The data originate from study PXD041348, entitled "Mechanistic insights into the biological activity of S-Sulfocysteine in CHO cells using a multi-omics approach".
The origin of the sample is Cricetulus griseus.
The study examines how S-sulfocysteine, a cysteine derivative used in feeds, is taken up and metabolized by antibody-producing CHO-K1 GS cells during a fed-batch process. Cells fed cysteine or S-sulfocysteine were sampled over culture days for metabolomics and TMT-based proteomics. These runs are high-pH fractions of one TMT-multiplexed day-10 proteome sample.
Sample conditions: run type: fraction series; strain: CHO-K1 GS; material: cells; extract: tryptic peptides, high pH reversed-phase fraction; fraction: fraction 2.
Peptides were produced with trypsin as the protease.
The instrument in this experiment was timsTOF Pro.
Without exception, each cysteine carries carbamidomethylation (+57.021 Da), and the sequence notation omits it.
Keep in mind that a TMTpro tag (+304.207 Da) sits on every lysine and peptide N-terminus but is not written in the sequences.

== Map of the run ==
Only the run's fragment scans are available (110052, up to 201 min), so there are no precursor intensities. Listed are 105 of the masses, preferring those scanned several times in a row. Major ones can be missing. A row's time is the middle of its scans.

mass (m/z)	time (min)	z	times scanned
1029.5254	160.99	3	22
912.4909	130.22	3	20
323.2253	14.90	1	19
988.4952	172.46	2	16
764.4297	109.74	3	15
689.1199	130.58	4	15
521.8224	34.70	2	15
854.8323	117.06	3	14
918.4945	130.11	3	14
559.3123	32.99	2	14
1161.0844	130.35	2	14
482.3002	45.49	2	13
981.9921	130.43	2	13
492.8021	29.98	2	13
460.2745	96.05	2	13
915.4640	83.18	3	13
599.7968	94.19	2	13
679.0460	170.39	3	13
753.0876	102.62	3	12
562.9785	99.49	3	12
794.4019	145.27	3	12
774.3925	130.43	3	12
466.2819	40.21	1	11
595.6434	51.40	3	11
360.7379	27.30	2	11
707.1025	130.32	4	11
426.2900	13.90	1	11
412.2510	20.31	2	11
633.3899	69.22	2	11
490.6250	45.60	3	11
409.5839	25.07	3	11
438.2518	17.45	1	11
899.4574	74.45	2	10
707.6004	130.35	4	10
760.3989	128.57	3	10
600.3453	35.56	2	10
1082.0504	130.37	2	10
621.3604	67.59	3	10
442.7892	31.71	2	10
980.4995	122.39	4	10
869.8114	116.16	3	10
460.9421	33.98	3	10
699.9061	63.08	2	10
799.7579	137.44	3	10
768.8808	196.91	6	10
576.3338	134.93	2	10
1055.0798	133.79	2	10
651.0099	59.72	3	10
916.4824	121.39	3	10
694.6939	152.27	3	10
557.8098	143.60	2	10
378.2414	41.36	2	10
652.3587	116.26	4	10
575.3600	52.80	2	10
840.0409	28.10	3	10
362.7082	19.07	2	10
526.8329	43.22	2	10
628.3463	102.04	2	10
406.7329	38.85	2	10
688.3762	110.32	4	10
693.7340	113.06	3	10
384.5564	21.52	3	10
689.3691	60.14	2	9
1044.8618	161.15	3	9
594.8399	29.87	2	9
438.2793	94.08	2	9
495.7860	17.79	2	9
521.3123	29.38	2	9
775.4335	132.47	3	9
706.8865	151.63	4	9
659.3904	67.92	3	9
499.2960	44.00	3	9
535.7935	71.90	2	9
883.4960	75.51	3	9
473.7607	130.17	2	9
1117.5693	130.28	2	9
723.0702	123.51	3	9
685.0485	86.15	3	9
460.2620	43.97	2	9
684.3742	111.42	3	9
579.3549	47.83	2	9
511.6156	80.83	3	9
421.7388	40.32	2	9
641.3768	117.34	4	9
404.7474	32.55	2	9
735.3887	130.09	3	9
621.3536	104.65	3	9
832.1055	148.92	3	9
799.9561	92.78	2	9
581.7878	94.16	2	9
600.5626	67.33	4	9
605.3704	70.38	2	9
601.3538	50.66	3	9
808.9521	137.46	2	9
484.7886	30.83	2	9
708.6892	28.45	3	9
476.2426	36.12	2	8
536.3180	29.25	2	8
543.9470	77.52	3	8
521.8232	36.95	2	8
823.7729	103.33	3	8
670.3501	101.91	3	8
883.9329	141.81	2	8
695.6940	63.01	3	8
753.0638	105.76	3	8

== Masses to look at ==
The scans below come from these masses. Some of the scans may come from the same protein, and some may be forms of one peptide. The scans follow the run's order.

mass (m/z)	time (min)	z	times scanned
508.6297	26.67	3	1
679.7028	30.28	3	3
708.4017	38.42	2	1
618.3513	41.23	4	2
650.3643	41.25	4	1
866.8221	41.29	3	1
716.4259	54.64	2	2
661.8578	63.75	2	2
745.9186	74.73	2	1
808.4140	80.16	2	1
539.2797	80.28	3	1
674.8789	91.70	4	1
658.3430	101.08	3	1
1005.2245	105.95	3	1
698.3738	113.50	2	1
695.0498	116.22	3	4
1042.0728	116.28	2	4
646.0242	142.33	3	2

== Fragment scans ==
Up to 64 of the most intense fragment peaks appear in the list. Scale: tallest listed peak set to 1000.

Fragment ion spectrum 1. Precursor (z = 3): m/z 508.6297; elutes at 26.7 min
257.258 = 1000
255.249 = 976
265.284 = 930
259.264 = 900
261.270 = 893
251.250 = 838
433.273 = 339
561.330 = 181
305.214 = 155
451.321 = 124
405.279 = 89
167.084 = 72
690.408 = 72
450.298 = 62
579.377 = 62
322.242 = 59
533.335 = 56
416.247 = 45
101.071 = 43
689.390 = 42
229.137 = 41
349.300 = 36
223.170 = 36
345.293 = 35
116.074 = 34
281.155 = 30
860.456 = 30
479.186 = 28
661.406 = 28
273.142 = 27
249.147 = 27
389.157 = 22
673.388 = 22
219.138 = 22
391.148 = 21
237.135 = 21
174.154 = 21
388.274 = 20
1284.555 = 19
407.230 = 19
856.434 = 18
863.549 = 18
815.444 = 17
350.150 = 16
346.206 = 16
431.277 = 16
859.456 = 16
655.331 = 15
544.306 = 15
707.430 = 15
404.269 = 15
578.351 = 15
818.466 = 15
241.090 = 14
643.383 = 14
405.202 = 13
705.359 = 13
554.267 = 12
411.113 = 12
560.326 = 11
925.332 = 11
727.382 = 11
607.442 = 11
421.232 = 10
Fragment matches: 101.071 = immonium Q, 305.214 = tag ion, 405.279 = a1, 433.273 = b1, 451.321 = y1, 533.335 = a2, 544.306 = b2-NH3, 561.330 = b2, 579.377 = y2, 689.390 = b3, 690.408 = y3-NH3, 707.430 = y3, 818.466 = y4-NH3
ID: QQQQQQK
Match probability: 90%
From: ATP-binding cassette sub-family F member 1 (Abcf1, A0A9J7J6T0)

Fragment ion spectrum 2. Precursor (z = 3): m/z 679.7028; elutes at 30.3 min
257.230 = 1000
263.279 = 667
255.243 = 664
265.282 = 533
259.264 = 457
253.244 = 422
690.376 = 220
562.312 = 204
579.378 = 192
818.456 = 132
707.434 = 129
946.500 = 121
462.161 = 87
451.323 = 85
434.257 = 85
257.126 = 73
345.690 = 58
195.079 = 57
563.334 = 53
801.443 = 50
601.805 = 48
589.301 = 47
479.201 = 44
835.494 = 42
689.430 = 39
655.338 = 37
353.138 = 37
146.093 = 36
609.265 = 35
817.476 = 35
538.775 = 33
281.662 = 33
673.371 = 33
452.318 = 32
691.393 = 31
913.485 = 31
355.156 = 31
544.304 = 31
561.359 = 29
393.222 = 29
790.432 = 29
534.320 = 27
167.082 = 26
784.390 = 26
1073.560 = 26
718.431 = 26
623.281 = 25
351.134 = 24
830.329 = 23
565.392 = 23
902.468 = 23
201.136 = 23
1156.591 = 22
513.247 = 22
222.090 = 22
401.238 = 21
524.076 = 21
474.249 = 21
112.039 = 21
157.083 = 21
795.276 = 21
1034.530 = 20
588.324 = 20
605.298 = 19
Relative to scan 1, the neutral mass is about 513.22 Da heavier. The peaks in common include scan 1's y1, y2 and y3. Moved by the same mass: that scan's b1 to 946.500 (b5 here).
Fragment matches: 434.257 = b1, 451.323 = y1, 534.320 = a2, 544.304 = b2-H2O, 562.312 = b2, 579.378 = y2, 689.430 = y3-H2O, 690.376 = b3, 707.434 = y3, 818.456 = y4-NH3, 835.494 = y4, 946.500 = b5
ID: EQQQQQQQQQK
Match probability: 99%
From: ATP-binding cassette sub-family F member 1 (Abcf1, A0A9J7J6T0)

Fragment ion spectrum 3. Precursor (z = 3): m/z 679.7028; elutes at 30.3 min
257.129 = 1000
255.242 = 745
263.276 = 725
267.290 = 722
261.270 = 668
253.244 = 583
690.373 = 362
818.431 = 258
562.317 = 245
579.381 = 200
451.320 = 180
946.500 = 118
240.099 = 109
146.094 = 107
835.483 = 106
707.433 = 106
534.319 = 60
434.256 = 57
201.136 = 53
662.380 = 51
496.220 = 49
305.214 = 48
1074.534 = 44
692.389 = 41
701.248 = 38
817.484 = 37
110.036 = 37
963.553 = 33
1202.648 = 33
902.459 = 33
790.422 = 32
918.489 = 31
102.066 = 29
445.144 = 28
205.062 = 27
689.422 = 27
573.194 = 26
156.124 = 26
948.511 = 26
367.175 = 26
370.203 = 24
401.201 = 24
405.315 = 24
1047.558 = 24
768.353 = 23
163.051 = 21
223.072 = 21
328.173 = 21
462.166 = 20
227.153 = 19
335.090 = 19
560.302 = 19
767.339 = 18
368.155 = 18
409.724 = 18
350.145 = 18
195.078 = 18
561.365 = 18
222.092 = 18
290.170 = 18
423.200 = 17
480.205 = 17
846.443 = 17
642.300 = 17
The same precursor as scan 2 and at about the same time. The peaks in common include scan 2's b1, b2, b3, b5, y1, y2, y3 and y4.
Fragment matches: 305.214 = tag ion, 434.256 = b1, 451.320 = y1, 534.319 = a2, 561.365 = y2-H2O, 562.317 = b2, 579.381 = y2, 662.380 = a3, 689.422 = y3-H2O, 690.373 = b3, 707.433 = y3, 817.484 = y4-H2O, 818.431 = b4, 835.483 = y4, 918.489 = a5, 946.500 = b5, 963.553 = y5, 1074.534 = b6, 1202.648 = y7-NH3
ID: EQQQQQQQQQK
Match probability: 99%
From: ATP-binding cassette sub-family F member 1 (Abcf1, A0A9J7J6T0)

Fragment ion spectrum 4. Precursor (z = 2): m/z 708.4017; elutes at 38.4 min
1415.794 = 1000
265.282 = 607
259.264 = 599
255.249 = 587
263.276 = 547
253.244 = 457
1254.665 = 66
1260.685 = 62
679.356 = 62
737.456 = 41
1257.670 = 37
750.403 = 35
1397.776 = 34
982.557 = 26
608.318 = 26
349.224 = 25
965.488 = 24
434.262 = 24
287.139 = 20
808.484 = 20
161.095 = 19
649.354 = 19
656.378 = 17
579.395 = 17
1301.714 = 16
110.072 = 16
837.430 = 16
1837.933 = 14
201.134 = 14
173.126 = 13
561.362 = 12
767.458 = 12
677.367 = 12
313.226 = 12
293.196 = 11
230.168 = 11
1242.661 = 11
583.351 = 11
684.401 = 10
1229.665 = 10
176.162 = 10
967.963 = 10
Fragment matches: 434.262 = b1, 608.318 = b3, 679.356 = b4, 737.456 = y4, 750.403 = b5, 808.484 = y5, 837.430 = b6, 965.488 = b7, 982.557 = y7, 1415.794 = parent
ID: ESSAASQK
Match probability: 90%
From: Tubby-like protein (Tulp3, A0A8C2M6Q0)

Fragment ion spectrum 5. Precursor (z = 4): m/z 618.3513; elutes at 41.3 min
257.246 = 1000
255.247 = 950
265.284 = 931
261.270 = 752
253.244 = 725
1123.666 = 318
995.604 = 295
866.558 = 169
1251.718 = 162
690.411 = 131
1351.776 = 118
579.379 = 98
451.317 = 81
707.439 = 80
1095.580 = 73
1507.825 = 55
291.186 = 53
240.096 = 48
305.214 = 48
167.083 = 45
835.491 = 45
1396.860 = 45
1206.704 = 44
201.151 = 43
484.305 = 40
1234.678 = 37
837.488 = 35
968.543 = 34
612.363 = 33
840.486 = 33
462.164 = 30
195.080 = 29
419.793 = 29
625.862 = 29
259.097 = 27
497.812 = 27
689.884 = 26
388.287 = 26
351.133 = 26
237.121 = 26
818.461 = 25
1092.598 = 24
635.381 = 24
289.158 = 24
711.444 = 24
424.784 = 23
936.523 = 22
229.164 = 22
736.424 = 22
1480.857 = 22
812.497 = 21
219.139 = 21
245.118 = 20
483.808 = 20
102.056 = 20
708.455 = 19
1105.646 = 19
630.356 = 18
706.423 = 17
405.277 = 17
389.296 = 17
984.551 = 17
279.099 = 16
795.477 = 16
Against scan 1, the neutral mass is about 946.51 Da heavier. Shared peaks include scan 1's y1, y2 and y3. Moved by the same mass: that scan's b2 to 1507.825 (b7 here).
Fragment matches: 102.056 = immonium E, 305.214 = tag ion, 424.784 = b2-H2O++, 451.317 = y1, 579.379 = y2, 690.411 = y3-NH3, 707.439 = y3, 818.461 = b8++, 835.491 = y4, 866.558 = b2, 995.604 = b3, 1105.646 = b4-H2O, 1123.666 = b4, 1234.678 = b5-NH3, 1251.718 = b5, 1507.825 = b7
ID: EKEQQQQQQQQK
Match probability: 99%
From: a variant or close relative of ATP-binding cassette sub-family F member 1 (Abcf1, A0A9J7J6T0)

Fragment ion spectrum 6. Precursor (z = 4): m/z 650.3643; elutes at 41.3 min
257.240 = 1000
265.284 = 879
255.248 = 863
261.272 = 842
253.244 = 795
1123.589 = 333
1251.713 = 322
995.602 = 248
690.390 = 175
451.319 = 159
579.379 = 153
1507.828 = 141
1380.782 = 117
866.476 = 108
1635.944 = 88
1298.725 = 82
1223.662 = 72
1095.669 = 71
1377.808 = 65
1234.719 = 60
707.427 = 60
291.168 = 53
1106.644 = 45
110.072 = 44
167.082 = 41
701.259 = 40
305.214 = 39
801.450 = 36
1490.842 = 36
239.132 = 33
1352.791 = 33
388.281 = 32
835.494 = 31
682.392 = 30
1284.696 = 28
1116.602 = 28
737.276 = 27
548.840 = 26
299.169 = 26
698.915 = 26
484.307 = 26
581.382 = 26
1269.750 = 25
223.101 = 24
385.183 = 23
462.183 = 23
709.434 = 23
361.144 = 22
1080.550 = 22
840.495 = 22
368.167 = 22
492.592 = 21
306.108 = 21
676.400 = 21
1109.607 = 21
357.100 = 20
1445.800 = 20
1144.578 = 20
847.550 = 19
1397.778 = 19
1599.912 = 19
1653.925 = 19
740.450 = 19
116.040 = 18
Against scan 2, this peptide measures about 561.34 Da heavier. Recurring here: scan 2's y1, y2, y3 and y4. Moved by the same mass: that scan's b1 to 995.602 (b3 here), b3 to 1251.713 (b5 here), b5 to 1507.828 (b7 here).
Fragment matches: 305.214 = tag ion, 451.319 = y1, 579.379 = y2, 690.390 = b6++, 707.427 = y3, 835.494 = y4, 995.602 = b3, 1106.644 = b4-NH3, 1251.713 = b5, 1507.828 = b7
ID: EKEQQQQQQQQQK
Match probability: 99%
From: ATP-binding cassette sub-family F member 1 (Abcf1, A0A9J7J6T0)

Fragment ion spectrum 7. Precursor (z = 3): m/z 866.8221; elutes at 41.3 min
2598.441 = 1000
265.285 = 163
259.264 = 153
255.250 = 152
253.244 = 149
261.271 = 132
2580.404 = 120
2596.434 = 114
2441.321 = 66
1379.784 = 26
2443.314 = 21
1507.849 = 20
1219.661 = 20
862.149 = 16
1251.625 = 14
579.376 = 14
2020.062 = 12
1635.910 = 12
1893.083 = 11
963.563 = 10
Compared with scan 3, the neutral mass is about 561.36 Da heavier. Shared peaks include that scan's y2 and y5. Shifted by that mass: that scan's b4 to 1379.784 (b6 here), b5 to 1507.849 (b7 here), b6 to 1635.910 (b8 here).
Fragment matches: 579.376 = y2, 963.563 = y5, 1219.661 = y7, 1379.784 = b6, 1507.849 = b7, 1635.910 = b8, 2020.062 = b11, 2598.441 = parent
ID: EKEQQQQQQQQQK
Match probability: 90%
From: ATP-binding cassette sub-family F member 1 (Abcf1, A0A9J7J6T0)

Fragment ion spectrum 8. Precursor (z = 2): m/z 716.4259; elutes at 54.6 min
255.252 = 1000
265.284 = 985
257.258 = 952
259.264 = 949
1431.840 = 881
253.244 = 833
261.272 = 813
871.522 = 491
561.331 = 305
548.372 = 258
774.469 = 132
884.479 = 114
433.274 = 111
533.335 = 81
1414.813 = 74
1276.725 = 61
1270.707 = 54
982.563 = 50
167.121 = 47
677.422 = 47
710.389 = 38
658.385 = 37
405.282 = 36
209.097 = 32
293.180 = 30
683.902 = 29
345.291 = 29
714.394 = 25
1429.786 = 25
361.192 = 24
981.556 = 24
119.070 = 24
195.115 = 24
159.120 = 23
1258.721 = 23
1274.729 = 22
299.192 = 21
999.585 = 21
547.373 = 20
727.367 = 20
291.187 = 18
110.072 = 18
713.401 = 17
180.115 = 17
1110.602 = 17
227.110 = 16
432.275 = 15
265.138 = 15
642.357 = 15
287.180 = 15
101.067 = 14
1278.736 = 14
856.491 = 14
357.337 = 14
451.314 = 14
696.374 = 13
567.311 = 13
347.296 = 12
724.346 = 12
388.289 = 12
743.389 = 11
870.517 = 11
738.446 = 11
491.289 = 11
Fragment matches: 405.282 = a1, 433.274 = b1, 451.314 = y1, 491.289 = y6-H2O++, 533.335 = a2, 548.372 = y2, 561.331 = b2, 658.385 = b3, 677.422 = y3, 774.469 = y4, 856.491 = a5, 871.522 = y5, 884.479 = b5, 982.563 = y6-NH3, 999.585 = y6, 1431.840 = parent
ID: QQPPEPK
Match probability: 99%
From: ATP-binding cassette sub-family F member 1 (Abcf1, A0A9J7J6T0)

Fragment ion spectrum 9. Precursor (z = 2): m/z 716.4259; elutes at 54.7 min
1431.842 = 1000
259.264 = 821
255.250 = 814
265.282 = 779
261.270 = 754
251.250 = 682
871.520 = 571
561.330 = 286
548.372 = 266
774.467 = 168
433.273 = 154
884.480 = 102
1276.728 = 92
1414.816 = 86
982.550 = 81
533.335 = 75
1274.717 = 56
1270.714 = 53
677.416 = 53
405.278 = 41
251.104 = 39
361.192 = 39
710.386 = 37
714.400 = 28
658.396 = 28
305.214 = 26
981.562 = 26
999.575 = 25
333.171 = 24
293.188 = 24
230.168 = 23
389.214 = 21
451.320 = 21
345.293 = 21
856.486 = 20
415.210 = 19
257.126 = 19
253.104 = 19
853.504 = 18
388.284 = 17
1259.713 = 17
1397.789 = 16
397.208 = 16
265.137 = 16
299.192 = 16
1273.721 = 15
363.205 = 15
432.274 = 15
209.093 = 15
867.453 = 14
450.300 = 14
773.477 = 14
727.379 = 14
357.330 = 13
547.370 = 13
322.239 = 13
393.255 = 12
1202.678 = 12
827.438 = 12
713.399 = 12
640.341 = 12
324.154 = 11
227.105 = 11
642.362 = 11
The same precursor as scan 8 and at about the same time. The peaks in common include that scan's b2, b5, y1, y2, y3, y4, y5 and y6.
Fragment matches: 305.214 = tag ion, 324.154 = internal-PPE, 405.278 = a1, 433.273 = b1, 451.320 = y1, 533.335 = a2, 548.372 = y2, 561.330 = b2, 677.416 = y3, 774.467 = y4, 853.504 = y5-H2O, 856.486 = a5, 867.453 = b5-NH3, 871.520 = y5, 884.480 = b5, 981.562 = y6-H2O, 982.550 = y6-NH3, 999.575 = y6, 1431.842 = parent
ID: QQPPEPK
Match probability: 99%
From: ATP-binding cassette sub-family F member 1 (Abcf1, A0A9J7J6T0)

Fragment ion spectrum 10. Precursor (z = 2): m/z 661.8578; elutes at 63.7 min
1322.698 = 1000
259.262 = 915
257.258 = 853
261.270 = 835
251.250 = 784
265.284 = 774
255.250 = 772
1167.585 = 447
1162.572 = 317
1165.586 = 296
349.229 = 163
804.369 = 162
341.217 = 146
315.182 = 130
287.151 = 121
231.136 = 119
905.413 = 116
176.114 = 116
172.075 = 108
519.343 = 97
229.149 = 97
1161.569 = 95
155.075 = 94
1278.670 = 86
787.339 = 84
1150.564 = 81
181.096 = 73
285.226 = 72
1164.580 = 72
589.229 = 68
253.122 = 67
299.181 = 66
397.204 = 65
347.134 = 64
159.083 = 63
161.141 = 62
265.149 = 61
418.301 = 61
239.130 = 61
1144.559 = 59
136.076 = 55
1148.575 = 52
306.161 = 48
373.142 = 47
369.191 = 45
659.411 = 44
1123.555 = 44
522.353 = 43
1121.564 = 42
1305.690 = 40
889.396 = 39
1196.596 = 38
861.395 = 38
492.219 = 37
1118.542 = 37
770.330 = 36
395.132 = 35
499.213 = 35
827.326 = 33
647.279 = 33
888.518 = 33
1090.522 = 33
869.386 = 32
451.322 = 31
Fragment matches: 306.161 = y2, 418.301 = b1, 492.219 = y4, 519.343 = b2, 589.229 = y5-NH3, 787.339 = y7-NH3, 804.369 = y7, 888.518 = b6, 905.413 = y8, 1148.575 = b8, 1322.698 = parent
ID: LTPTNGEMR
Match probability: 90%
From: ATP-binding cassette sub-family F member 1 (Abcf1, A0A9J7J6T0)

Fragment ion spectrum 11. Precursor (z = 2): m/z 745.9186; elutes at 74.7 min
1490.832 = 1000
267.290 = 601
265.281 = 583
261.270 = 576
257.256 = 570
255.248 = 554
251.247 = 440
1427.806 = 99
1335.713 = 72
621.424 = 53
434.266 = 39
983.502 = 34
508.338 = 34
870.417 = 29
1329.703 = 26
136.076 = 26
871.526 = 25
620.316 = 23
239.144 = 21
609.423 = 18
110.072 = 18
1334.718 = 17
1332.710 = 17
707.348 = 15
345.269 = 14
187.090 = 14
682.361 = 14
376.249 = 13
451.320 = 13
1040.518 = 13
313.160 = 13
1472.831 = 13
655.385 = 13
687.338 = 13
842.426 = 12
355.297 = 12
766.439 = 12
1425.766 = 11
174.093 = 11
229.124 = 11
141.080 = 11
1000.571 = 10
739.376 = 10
Fragment matches: 136.076 = immonium Y, 451.320 = y1, 508.338 = y2, 620.316 = b3, 621.424 = y3, 707.348 = b4, 842.426 = a5, 870.417 = b5, 871.526 = y5, 983.502 = b6, 1000.571 = y6, 1040.518 = b7, 1490.832 = parent
ID: EGESYIGK
Match probability: 90%
From: Tubby-like protein (Tulp3, A0A8C2M6Q0)

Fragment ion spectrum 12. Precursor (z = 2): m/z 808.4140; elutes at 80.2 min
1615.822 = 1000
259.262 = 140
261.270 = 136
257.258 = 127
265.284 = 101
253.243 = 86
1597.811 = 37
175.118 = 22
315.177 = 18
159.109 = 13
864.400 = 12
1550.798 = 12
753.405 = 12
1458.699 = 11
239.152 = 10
Fragment matches: 175.118 = y1, 753.405 = b4, 1615.822 = parent
ID: DFSVSQAEVSSR
Match probability: 60%
From: ATP-binding cassette sub-family F member 1 (Abcf1, A0A9J7J6T0), if the peptide is right

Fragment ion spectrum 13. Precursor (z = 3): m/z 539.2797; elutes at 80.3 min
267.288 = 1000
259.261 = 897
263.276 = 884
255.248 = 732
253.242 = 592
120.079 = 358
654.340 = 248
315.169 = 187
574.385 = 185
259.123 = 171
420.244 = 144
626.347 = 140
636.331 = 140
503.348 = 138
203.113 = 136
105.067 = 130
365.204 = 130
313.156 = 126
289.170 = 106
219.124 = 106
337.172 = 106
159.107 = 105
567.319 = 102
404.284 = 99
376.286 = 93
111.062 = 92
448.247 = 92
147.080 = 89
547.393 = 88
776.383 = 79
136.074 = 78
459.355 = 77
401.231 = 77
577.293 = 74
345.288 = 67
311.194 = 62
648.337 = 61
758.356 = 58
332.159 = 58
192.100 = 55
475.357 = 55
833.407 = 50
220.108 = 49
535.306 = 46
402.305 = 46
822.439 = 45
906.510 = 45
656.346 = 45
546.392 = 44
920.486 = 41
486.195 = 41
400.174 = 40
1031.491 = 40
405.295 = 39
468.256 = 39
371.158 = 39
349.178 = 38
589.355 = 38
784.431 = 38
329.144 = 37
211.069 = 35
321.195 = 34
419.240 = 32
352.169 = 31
Fragment matches: 120.079 = immonium F, 332.159 = y3-NH3, 349.178 = y3, 420.244 = b1, 448.247 = y4, 567.319 = b2, 577.293 = y5, 626.347 = a3, 636.331 = b3-H2O, 648.337 = y6, 654.340 = b3, 776.383 = y7, 822.439 = b5-H2O
ID: DFSVSQAEVSSR
Match probability: 90%
From: ATP-binding cassette sub-family F member 1 (Abcf1, A0A9J7J6T0)

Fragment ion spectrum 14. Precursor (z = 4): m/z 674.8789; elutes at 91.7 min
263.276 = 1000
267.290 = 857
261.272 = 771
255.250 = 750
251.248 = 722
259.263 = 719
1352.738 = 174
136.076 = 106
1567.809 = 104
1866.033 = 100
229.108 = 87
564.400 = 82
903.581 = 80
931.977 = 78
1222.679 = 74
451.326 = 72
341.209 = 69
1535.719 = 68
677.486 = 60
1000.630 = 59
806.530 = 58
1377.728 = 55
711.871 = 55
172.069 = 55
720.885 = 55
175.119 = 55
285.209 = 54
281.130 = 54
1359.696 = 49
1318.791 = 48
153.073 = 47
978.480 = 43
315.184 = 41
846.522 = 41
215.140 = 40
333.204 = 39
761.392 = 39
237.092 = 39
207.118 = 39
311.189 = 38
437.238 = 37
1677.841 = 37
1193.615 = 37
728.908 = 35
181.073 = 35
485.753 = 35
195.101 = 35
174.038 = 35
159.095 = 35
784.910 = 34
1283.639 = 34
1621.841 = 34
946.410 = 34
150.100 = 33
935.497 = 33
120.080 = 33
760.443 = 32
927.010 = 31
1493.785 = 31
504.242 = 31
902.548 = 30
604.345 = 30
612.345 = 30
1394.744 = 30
Fragment matches: 451.326 = y1, 564.400 = y2, 612.345 = b5++, 677.486 = y3, 711.871 = b7-NH3++, 728.908 = y10-NH3++, 806.530 = y4, 903.581 = y5, 1000.630 = y6, 1352.738 = b6, 1567.809 = b8
ID: KNQDEESQEPPELLK
Match probability: 90%
From: ATP-binding cassette sub-family F member 1 (Abcf1, A0A9J7J6T0)

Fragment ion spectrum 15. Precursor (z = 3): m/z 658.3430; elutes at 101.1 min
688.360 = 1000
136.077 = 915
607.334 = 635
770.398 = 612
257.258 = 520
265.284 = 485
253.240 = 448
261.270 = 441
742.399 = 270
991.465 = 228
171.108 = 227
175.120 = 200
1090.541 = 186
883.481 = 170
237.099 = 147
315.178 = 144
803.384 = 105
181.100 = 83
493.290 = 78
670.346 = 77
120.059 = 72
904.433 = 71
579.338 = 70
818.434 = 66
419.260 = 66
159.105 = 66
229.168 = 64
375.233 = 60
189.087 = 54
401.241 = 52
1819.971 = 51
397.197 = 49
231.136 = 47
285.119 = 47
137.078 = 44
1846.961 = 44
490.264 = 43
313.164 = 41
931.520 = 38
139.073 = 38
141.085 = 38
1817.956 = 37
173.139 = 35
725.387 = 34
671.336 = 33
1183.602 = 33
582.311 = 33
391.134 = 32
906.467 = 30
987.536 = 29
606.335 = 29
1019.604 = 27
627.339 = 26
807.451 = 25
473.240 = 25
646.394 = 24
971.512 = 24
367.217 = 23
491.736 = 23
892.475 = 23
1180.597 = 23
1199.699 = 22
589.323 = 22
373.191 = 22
Fragment matches: 136.077 = immonium Y, 175.120 = y1, 189.087 = internal-ST, 375.233 = y3, 401.241 = internal-LVST, 490.264 = y4, 493.290 = b2, 579.338 = a3, 589.323 = b3-H2O, 607.334 = b3, 670.346 = y6-H2O, 671.336 = y6-NH3, 688.360 = y6, 742.399 = a4, 770.398 = b4, 803.384 = y7, 883.481 = b5, 904.433 = y8, 991.465 = y9, 1090.541 = y10
ID: TSNYLVSTDPTDLSR
Match probability: 99%
From: Tubby-like protein (Tulp3, A0A8C2M6Q0)

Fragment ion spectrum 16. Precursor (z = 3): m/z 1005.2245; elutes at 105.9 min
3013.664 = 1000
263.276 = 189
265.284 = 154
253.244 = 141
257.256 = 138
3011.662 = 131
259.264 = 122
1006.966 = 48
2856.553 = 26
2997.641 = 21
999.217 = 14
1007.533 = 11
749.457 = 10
Fragment matches: 749.457 = y8++, 999.217 = parent-H2O+++, 3013.664 = parent
ID: QLQGQLEQGDDTAAEKLEK
Match probability: 60%
From: ATP-binding cassette sub-family F member 1 (Abcf1, A0A9J7J6T0), if the peptide is right

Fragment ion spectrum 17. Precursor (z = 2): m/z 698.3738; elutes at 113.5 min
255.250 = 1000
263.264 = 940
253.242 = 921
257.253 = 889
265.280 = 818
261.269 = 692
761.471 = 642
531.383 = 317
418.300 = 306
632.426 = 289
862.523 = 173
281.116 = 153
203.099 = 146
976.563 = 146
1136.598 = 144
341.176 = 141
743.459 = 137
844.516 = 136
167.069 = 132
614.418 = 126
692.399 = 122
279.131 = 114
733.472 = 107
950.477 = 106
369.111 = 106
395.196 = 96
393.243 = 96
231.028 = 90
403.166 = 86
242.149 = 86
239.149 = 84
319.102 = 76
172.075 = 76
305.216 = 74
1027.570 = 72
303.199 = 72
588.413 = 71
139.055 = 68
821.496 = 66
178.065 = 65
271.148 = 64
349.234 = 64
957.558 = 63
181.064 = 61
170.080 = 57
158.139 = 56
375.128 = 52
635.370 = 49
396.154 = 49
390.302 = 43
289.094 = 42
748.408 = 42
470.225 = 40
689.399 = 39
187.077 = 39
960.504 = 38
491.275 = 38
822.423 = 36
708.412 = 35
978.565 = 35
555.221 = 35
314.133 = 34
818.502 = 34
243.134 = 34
Fragment matches: 242.149 = y2-H2O, 243.134 = y2-NH3, 305.216 = tag ion, 390.302 = a1, 403.166 = y3-NH3, 418.300 = b1, 531.383 = b2, 614.418 = b3-H2O, 632.426 = b3, 743.459 = b4-H2O, 761.471 = b4, 844.516 = b5-H2O, 862.523 = b5, 976.563 = b6, 1136.598 = b7
ID: LITETNCQL
Match probability: 99%
From: ATP-binding cassette sub-family F member 1 (Abcf1, A0A9J7J6T0)

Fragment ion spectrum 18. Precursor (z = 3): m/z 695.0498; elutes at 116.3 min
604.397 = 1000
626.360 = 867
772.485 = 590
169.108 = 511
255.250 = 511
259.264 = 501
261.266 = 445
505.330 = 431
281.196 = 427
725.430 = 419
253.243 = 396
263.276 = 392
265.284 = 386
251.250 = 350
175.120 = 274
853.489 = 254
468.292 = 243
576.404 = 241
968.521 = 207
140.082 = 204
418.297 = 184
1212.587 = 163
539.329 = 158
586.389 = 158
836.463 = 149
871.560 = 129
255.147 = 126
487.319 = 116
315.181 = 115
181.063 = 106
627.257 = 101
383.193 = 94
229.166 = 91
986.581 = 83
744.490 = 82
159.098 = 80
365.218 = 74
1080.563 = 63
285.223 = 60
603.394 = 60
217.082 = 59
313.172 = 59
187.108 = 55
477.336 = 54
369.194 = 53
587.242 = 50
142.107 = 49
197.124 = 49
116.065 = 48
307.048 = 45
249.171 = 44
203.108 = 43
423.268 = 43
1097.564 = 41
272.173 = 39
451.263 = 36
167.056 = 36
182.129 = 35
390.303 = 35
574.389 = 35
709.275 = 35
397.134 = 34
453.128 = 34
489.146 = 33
Fragment matches: 175.120 = y1, 187.108 = internal-SV, 255.147 = y2-NH3, 272.173 = y2, 365.218 = internal-APVP, 383.193 = internal-PAVD, 390.303 = a1, 418.297 = b1, 451.263 = y4-NH3, 468.292 = y4, 477.336 = a2, 487.319 = b2-H2O, 505.330 = b2, 539.329 = y5, 576.404 = a3, 586.389 = b3-H2O, 604.397 = b3, 626.360 = y6, 627.257 = internal-PAVDED, 725.430 = y7, 744.490 = a5, 772.485 = b5, 836.463 = y8-NH3, 853.489 = y8, 871.560 = b6, 968.521 = y9, 986.581 = b7, 1097.564 = y10, 1212.587 = y11
ID: LSVPAVDEDQVSAPVPR
Match probability: 99%
From: ATP-binding cassette sub-family F member 1 (Abcf1, A0A9J7J6T0)

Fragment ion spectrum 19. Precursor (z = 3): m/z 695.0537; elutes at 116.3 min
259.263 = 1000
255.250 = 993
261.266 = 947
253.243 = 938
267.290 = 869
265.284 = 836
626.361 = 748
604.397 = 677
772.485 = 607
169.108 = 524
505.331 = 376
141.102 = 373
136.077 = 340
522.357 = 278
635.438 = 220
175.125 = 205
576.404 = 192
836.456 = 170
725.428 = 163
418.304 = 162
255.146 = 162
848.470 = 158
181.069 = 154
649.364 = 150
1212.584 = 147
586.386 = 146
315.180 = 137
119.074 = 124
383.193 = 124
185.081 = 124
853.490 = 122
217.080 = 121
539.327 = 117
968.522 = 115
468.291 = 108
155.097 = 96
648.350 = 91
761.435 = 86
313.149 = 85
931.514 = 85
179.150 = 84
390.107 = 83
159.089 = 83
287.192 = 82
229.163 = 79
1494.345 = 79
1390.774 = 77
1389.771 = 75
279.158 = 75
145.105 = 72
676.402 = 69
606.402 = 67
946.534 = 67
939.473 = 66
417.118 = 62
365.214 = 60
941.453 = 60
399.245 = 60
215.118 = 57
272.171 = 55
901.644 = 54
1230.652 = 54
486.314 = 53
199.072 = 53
The same precursor as scan 18 and at about the same time. The peaks in common include that scan's y2, y4, y5, y6, y7, y8, y9 and y11.
Fragment matches: 255.146 = y2-NH3, 272.171 = y2, 383.193 = internal-PAVD, 418.304 = b1, 468.291 = y4, 505.331 = b2, 539.327 = y5, 576.404 = a3, 586.386 = b3-H2O, 604.397 = b3, 626.361 = y6, 725.428 = y7, 772.485 = b5, 836.456 = y8-NH3, 853.490 = y8, 968.522 = y9, 1212.584 = y11, 1230.652 = b9
ID: LSVPAVDEDQVSAPVPR
Match probability: 99%
From: ATP-binding cassette sub-family F member 1 (Abcf1, A0A9J7J6T0)

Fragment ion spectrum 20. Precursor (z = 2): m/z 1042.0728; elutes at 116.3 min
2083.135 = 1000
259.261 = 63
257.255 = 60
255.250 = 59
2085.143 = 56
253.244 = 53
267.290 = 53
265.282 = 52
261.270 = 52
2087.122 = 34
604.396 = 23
Fragment matches: 604.396 = b3, 2083.135 = parent
ID: LSVPAVDEDQVSAPVPR
Match probability: 60%
From: ATP-binding cassette sub-family F member 1 (Abcf1, A0A9J7J6T0), if the peptide is right

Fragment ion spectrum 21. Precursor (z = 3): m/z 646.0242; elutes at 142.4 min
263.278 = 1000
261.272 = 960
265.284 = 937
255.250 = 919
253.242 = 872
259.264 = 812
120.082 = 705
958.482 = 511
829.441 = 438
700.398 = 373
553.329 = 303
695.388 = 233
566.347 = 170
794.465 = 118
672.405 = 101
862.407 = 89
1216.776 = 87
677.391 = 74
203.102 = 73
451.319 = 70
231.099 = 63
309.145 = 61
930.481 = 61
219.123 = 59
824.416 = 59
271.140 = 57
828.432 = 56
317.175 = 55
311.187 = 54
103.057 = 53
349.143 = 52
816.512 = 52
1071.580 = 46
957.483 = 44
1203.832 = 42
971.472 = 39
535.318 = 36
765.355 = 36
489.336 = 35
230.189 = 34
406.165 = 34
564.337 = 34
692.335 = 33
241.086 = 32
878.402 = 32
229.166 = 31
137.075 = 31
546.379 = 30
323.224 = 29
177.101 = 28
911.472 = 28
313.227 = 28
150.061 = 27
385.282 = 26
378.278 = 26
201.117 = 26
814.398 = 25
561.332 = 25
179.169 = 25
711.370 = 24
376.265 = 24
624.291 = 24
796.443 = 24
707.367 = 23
Fragment matches: 120.082 = immonium F, 451.319 = y1, 535.318 = b2-H2O, 553.329 = b2, 566.347 = y2, 672.405 = a3, 695.388 = y3, 700.398 = b3, 829.441 = b4, 958.482 = b5
ID: TFFEELAVEDK
Match probability: 99%
From: ATP-binding cassette sub-family F member 1 (Abcf1, A0A9J7J6T0)

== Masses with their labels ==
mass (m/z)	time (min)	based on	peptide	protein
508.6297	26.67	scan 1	QQQQQQK	Abcf1
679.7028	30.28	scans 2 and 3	EQQQQQQQQQK	Abcf1
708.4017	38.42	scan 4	ESSAASQK	Tulp3
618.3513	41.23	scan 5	EKEQQQQQQQQK	a variant or close relative of Abcf1
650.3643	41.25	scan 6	EKEQQQQQQQQQK	Abcf1
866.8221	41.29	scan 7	EKEQQQQQQQQQK	Abcf1
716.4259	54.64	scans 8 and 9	QQPPEPK	Abcf1
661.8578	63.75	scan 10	LTPTNGEMR	Abcf1
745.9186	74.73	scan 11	EGESYIGK	Tulp3
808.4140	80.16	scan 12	DFSVSQAEVSSR (uncertain)	Abcf1, if the peptide is right
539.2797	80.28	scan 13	DFSVSQAEVSSR	Abcf1
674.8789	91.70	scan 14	KNQDEESQEPPELLK	Abcf1
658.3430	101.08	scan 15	TSNYLVSTDPTDLSR	Tulp3
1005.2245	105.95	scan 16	QLQGQLEQGDDTAAEKLEK (uncertain)	Abcf1, if the peptide is right
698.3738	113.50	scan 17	LITETNCQL	Abcf1
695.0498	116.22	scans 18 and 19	LSVPAVDEDQVSAPVPR	Abcf1
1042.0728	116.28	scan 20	LSVPAVDEDQVSAPVPR (uncertain)	Abcf1, if the peptide is right
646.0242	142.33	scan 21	TFFEELAVEDK	Abcf1

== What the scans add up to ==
- Scans 1, 2, 3, 5, 6, 7, 8, 9, 10, 13, 14, 17, 18, 19 and 21: 11 peptides of ATP-binding cassette sub-family F member 1 (Abcf1, A0A9J7J6T0) or of its close relatives. Scans 12, 16 and 20 may belong here too.
- Scans 4, 11 and 15: 3 peptides of Tubby-like protein (Tulp3, A0A8C2M6Q0). These scans cover residues 175-182 and 265-287 of its 461 residues.